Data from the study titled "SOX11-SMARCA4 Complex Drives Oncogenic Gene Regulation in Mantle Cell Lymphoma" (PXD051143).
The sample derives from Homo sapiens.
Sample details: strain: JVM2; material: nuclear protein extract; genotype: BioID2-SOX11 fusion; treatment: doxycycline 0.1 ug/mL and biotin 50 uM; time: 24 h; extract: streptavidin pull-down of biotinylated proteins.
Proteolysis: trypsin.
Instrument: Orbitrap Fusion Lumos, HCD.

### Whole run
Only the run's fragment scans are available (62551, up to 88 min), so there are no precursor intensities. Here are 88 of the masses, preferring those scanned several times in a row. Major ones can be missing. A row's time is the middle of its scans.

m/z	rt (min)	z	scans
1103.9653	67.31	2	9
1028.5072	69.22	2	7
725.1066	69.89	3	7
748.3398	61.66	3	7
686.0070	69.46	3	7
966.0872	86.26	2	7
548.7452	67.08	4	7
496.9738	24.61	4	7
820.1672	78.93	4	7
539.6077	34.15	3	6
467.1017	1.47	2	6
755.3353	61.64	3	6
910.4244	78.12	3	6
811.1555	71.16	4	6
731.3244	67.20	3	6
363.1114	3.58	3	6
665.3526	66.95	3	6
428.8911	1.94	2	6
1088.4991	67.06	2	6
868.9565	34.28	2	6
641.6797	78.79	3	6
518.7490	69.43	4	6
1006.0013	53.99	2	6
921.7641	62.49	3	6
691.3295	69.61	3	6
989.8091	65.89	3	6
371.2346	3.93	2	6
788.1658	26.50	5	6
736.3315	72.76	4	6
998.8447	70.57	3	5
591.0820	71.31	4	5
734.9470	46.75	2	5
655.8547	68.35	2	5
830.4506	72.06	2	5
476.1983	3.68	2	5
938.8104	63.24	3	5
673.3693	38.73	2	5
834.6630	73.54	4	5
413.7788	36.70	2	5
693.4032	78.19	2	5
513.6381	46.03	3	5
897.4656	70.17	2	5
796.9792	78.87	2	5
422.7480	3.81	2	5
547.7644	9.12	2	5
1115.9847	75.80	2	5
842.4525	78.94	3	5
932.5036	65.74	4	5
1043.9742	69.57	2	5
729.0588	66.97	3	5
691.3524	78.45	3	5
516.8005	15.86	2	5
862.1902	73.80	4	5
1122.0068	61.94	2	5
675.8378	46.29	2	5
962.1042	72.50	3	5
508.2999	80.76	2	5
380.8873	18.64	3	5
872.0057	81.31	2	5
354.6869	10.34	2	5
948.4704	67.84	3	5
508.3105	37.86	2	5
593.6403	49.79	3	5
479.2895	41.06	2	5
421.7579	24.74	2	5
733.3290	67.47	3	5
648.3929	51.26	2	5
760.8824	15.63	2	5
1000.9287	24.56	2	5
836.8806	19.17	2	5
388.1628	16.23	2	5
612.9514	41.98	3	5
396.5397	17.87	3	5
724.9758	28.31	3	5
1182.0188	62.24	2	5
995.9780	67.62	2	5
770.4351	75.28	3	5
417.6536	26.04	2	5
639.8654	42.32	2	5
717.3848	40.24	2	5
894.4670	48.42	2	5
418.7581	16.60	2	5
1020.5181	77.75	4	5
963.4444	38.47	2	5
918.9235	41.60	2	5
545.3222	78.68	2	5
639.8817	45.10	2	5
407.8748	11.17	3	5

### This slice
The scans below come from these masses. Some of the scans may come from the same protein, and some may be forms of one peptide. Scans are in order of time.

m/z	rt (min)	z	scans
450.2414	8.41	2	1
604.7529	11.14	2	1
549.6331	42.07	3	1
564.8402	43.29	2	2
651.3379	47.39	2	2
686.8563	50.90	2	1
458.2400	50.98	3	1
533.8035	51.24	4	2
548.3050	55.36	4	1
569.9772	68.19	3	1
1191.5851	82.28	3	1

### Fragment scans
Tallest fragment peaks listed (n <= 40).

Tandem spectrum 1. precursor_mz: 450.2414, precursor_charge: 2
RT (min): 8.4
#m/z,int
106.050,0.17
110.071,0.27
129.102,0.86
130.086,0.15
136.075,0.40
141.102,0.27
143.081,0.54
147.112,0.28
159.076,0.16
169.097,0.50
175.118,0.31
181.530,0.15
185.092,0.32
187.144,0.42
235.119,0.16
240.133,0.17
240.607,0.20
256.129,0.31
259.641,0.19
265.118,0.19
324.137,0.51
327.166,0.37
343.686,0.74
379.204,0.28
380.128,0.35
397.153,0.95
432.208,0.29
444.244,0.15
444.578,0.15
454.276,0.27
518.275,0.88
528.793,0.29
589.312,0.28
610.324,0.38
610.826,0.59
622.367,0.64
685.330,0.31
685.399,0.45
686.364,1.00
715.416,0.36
Fragment annotation: 175.118 is y1+ +R | 518.275 is y4+ +PM(+15.99)V | 259.641 is y4++ | 589.312 is y5+ +A | 686.364 is y6+ +P | 343.686 is y6++ | 379.204 is y7++ +A | 143.081 is b2+ +AA | 454.276 is y4-CH4SO+ | 622.367 is y6-CH4SO+ | 240.133 is int AAP
Best match: AAAPAPM(+15.99)VR
P(correct): 0.99
Source protein: INO80 complex subunit B (INO80B, Q9C086)

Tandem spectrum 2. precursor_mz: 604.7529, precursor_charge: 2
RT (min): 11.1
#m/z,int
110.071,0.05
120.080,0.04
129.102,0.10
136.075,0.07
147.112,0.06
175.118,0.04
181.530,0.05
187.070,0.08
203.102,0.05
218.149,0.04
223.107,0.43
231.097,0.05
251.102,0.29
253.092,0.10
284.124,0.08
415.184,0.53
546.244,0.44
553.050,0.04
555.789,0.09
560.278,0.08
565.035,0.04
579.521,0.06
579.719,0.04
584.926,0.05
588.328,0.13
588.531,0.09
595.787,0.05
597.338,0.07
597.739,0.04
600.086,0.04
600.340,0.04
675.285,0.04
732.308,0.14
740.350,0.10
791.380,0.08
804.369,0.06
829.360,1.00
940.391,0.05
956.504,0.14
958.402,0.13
Fragment annotation: 175.118 is y1+ +R | 546.244 is y4+ +PNC(+57.02) | 675.285 is y5+ +E | 732.308 is y6+ +G | 829.360 is y7+ +P | 415.184 is y7++ | 958.402 is y8+ +E | 251.102 is b2+ +SY | 940.391 is y8-H2O+ | 223.107 is a2+ | 187.070 is int GE | 284.124 is int EPG | 136.075 is immonium Y
Best match: SYEPGEPNC(+57.02)R
P(correct): 0.99
Source protein: RNA-binding region-containing protein 3 (RNPC3, Q96LT9)

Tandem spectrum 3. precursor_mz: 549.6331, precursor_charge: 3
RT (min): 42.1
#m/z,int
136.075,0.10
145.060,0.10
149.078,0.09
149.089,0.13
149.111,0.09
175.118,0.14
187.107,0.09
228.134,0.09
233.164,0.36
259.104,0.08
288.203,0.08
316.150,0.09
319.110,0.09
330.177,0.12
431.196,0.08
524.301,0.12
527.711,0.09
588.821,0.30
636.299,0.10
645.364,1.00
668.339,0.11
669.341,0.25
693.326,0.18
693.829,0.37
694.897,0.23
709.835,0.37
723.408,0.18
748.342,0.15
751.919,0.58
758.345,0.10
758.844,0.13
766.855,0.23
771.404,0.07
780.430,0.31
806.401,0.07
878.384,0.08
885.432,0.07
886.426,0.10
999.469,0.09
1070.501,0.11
Fragment annotation: 175.118 is y1+ +R | 524.301 is y8++ | 588.821 is y9++ +E | 645.364 is y10++ +L | 694.897 is y11++ +V | 723.408 is y12++ +G | 751.919 is y13++ +G | 780.430 is y14++ +G | 145.060 is b2+ +SG | 259.104 is b4+ +GG | 136.075 is immonium Y
Best match: SGGGVLEERPLTLYR
P(correct): 0.99
Source protein: ATPase family AAA domain-containing protein 5 (ATAD5, Q96QE3)

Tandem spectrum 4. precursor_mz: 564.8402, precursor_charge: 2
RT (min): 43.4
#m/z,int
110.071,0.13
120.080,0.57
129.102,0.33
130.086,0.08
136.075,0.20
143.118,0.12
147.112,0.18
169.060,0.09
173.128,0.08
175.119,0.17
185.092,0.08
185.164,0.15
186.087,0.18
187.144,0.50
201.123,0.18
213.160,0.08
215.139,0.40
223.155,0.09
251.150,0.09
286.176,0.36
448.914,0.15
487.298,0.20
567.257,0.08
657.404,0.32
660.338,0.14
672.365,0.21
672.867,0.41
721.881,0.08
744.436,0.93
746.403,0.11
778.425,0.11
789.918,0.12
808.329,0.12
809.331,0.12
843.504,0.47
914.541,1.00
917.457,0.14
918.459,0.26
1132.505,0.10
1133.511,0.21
Fragment annotation: 175.119 is y1+ +R | 487.298 is y5+ | 657.404 is y7+ +GL | 744.436 is y8+ +S | 843.504 is y9+ +V | 914.541 is y10+ +A | 215.139 is b2+ +TL | 286.176 is b3+ +A | 187.144 is a2+
Best match: TLAVSGLGVVGR
P(correct): 0.99
Source protein: DNA topoisomerase 2-alpha (TOP2A, P11388)

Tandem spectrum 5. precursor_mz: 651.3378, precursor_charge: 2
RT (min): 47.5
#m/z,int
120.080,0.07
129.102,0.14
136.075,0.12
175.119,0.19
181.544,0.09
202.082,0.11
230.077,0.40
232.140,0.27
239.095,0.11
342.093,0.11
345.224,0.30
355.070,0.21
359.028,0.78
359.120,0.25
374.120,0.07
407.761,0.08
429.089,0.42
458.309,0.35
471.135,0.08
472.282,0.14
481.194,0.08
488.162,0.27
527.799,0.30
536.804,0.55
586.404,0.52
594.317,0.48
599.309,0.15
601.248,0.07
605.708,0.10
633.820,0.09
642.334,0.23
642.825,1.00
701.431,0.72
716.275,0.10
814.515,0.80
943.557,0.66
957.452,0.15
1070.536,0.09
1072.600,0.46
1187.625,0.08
Fragment annotation: 175.119 is y1+ +R | 232.140 is y2+ +G | 345.224 is y3+ +L | 458.309 is y4+ +L | 586.404 is y5+ +K | 701.431 is y6+ +N(+0.98) | 814.515 is y7+ +L | 407.761 is y7++ | 943.557 is y8+ +E | 472.282 is y8++ | 1072.600 is y9+ +E | 536.804 is y9++ | 1187.625 is y10+ +D | 594.317 is y10++ | 230.077 is b2+ +ND | 359.120 is b3+ +E | 488.162 is b4+ +E | 601.248 is b5+ +L | 716.275 is b6+ +N(+0.98) | 957.452 is b8+ +KL | 1070.536 is b9+ +L | 527.799 is y9-H2O++ | 342.093 is b3-NH3+ | 471.135 is b4-NH3+ | 202.082 is a2+ | 642.334 is p-H2O++ | 642.825 is p-NH3++ | 374.120 is int DEE
Best match: NDEELN(+0.98)KLLGR
P(correct): 0.99
Source protein: Histone H2A type 1-C (H2AC6, Q93077) (or a close relative)

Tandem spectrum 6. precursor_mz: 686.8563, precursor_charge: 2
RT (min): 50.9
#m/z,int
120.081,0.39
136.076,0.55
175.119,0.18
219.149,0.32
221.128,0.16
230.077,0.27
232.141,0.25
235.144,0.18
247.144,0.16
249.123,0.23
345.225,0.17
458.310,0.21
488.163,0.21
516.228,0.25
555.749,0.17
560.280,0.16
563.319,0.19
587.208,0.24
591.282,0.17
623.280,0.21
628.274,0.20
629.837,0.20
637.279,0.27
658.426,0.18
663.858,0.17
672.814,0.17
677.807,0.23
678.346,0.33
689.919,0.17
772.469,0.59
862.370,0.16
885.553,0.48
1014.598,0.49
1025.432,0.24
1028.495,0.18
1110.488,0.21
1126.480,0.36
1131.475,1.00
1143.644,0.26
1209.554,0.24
Against scan 5, the neutral mass is about 71.04 Da heavier. Recurring here: scan 5's b2+, b4+, y1+, y2+, y3+ and y4+. Shifted by that mass: that scan's b8+ to 1028.495, y6+ to 772.469, y7+ to 885.553, y8+ to 1014.598, y9+ to 1143.644.
Fragment annotation: 175.119 is y1+ +R | 232.141 is y2+ +G | 345.225 is y3+ +L | 458.310 is y4+ +L | 658.426 is y5+ +K(+72.02) | 772.469 is y6+ +N | 885.553 is y7+ +L | 1014.598 is y8+ +E | 1143.644 is y9+ +E | 629.837 is y10++ +D | 230.077 is b2+ +ND | 488.163 is b4+ +EE | 1028.495 is b8+ | 563.319 is y9-H2O++ | 678.346 is p-NH3++
Best match: NDEELNK(+72.02)LLGR
P(correct): 0.75
Source protein: Histone H2A type 1-C (H2AC6, Q93077) (or a close relative), if the peptide is right

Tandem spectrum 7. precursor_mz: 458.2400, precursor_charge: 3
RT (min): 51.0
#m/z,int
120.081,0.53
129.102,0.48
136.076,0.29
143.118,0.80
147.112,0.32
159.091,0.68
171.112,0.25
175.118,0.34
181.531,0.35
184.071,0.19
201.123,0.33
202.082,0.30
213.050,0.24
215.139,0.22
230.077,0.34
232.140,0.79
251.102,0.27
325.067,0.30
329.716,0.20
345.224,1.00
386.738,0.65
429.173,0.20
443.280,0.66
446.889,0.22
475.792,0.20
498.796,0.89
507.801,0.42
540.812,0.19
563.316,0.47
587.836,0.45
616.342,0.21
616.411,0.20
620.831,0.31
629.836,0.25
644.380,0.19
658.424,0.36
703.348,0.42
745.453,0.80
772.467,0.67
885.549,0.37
Fragment annotation: none
Best match: not identified

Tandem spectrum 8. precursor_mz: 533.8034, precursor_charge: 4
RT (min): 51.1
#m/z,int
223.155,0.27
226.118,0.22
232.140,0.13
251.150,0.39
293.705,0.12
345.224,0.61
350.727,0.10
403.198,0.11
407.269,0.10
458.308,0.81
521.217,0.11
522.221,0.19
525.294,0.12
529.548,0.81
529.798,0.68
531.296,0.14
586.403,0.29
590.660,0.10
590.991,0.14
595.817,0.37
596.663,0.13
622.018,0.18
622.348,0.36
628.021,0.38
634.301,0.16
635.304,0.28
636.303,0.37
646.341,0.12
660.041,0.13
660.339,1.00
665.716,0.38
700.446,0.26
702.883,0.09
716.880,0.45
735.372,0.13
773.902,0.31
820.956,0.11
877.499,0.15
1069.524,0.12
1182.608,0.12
Compared with scan 5, the neutral mass is about 830.52 Da heavier. Shared peaks include that scan's y2+, y3+, y4+ and y5+.
Fragment annotation: 232.140 is y2+ +GR | 345.224 is y3+ +L | 458.308 is y4+ +L | 586.403 is y5+ +K | 293.705 is y5++ | 700.446 is y6+ +N | 350.727 is y6++ | 407.269 is y7++ +L | 820.956 is y14++ | 877.499 is y15++ +L | 628.021 is y16+++ +Q | 665.716 is y17+++ +L | 251.150 is b2+ +HL | 531.296 is b9++ | 595.817 is b10++ +E | 660.339 is b11++ +E | 716.880 is b12++ +L | 773.902 is b13++ +N | 596.663 is b15+++ +KL | 223.155 is a2+ | 529.548 is p-NH3++++ | 529.798 is p-NH3++++ M+1
Best match: HLQLAIRNDEELNKLLGR
P(correct): 0.99
Source protein: Histone H2A type 1-C (H2AC6, Q93077) (or a close relative)

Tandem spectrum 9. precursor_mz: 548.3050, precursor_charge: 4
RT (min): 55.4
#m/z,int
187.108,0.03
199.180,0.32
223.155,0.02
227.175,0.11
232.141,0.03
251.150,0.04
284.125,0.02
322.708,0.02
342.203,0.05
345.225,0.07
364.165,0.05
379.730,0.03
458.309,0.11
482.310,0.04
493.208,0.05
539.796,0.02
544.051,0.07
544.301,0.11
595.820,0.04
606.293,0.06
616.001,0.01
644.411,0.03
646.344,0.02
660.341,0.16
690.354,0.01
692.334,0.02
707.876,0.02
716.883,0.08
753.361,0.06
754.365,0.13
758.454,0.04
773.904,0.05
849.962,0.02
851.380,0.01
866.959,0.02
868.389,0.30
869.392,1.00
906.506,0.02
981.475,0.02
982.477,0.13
Against scan 8, this peptide measures about 58.01 Da heavier. The peaks in common include that scan's b2+, b10++, b11++, b12++, b13++, y2+, y3+ and y4+. Shifted by that mass, divided by the ion's charge: that scan's b15+++ to 616.001, y5+ to 644.411, y5++ to 322.708, y6+ to 758.454, y6++ to 379.730.
Fragment annotation: 232.141 is y2+ +GR | 345.225 is y3+ +L | 458.309 is y4+ +L | 644.411 is y5+ +K(+58.01) | 322.708 is y5++ | 758.454 is y6+ +N | 379.730 is y6++ | 849.962 is y14++ | 906.506 is y15++ +L | 251.150 is b2+ +HL | 595.820 is b10++ | 660.341 is b11++ +E | 716.883 is b12++ +L | 773.904 is b13++ +N | 866.959 is b14++ +K(+58.01) | 616.001 is b15+++ +L | 707.876 is b12-H2O++ | 223.155 is a2+ | 544.051 is p-NH3++++ | 544.301 is p-NH3++++ M+1
Best match: HLQLAIRNDEELNK(+58.01)LLGR
P(correct): 0.75
Source protein: Histone H2A type 1-C (H2AC6, Q93077) (or a close relative), if the peptide is right

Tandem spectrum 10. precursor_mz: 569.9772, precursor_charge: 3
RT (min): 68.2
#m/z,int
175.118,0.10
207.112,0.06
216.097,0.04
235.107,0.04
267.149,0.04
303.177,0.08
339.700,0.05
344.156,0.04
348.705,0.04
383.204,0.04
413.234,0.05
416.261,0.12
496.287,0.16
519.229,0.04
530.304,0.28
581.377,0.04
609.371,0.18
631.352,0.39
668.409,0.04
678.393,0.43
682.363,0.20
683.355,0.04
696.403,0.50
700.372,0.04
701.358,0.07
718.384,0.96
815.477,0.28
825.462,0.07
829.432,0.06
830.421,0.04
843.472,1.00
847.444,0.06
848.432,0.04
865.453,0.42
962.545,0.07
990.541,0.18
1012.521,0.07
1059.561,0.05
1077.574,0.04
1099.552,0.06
Fragment annotation: 175.118 is y1+ +R | 303.177 is y2+ +Q | 416.261 is y3+ +L | 530.304 is y4+ +N | 631.352 is y5+ +T | 718.384 is y6+ +S | 865.453 is y7+ +F | 1012.521 is y8+ +F | 1099.552 is y9+ +S | 383.204 is b3+ +RPE | 496.287 is b4+ +I | 609.371 is b5+ +L | 696.403 is b6+ +S | 348.705 is b6++ | 843.472 is b7+ +F | 990.541 is b8+ +F | 1077.574 is b9+ +S | 700.372 is y6-H2O+ | 701.358 is y6-NH3+ | 847.444 is y7-H2O+ | 848.432 is y7-NH3+ | 678.393 is b6-H2O+ | 339.700 is b6-H2O++ | 825.462 is b7-H2O+ | 413.234 is b7-H2O++ | 1059.561 is b9-H2O+ | 581.377 is a5+ | 668.409 is a6+ | 815.477 is a7+ | 962.545 is a8+ | 207.112 is int SF-CO | 216.097 is int TN | 235.107 is int SF
Best match: RPEILSFFSTNLQR
P(correct): 0.99
Source protein: Integrator complex subunit 1 (INTS1, Q8N201)

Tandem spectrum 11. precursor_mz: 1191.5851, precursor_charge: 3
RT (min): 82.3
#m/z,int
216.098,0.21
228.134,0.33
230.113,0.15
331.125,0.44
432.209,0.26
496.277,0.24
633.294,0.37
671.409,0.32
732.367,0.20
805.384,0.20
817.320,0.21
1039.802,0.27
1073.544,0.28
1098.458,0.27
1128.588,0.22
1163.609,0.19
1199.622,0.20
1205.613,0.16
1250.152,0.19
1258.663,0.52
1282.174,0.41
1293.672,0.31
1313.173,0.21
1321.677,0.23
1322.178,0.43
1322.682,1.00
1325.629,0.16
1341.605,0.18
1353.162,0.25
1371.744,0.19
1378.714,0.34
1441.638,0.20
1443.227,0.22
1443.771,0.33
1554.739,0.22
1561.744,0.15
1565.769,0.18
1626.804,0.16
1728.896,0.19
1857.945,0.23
Fragment annotation: none
Best match: not identified

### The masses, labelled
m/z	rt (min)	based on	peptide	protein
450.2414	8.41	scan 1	AAAPAPM(+15.99)VR	INO80B
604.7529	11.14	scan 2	SYEPGEPNC(+57.02)R	RNPC3
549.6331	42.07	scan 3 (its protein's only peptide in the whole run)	SGGGVLEERPLTLYR	ATAD5 (rests on one peptide)
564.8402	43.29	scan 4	TLAVSGLGVVGR	TOP2A
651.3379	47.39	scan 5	NDEELN(+0.98)KLLGR	H2AC6 (or a close relative)
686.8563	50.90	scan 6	NDEELNK(+72.02)LLGR (uncertain)	H2AC6 (or a close relative), if the peptide is right
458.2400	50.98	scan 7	unlabelled	-
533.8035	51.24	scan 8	HLQLAIRNDEELNKLLGR	H2AC6 (or a close relative)
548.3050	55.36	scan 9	HLQLAIRNDEELNK(+58.01)LLGR (uncertain)	H2AC6 (or a close relative), if the peptide is right
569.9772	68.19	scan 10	RPEILSFFSTNLQR	INTS1
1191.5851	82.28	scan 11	unlabelled	-

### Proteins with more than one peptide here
- Scans 5 and 8: 2 peptides of Histone H2A type 1-C (H2AC6, Q93077). These scans cover residues 83-100 of its 130 residues. Each could also come from a close relative. Scans 6 and 9 may belong here too.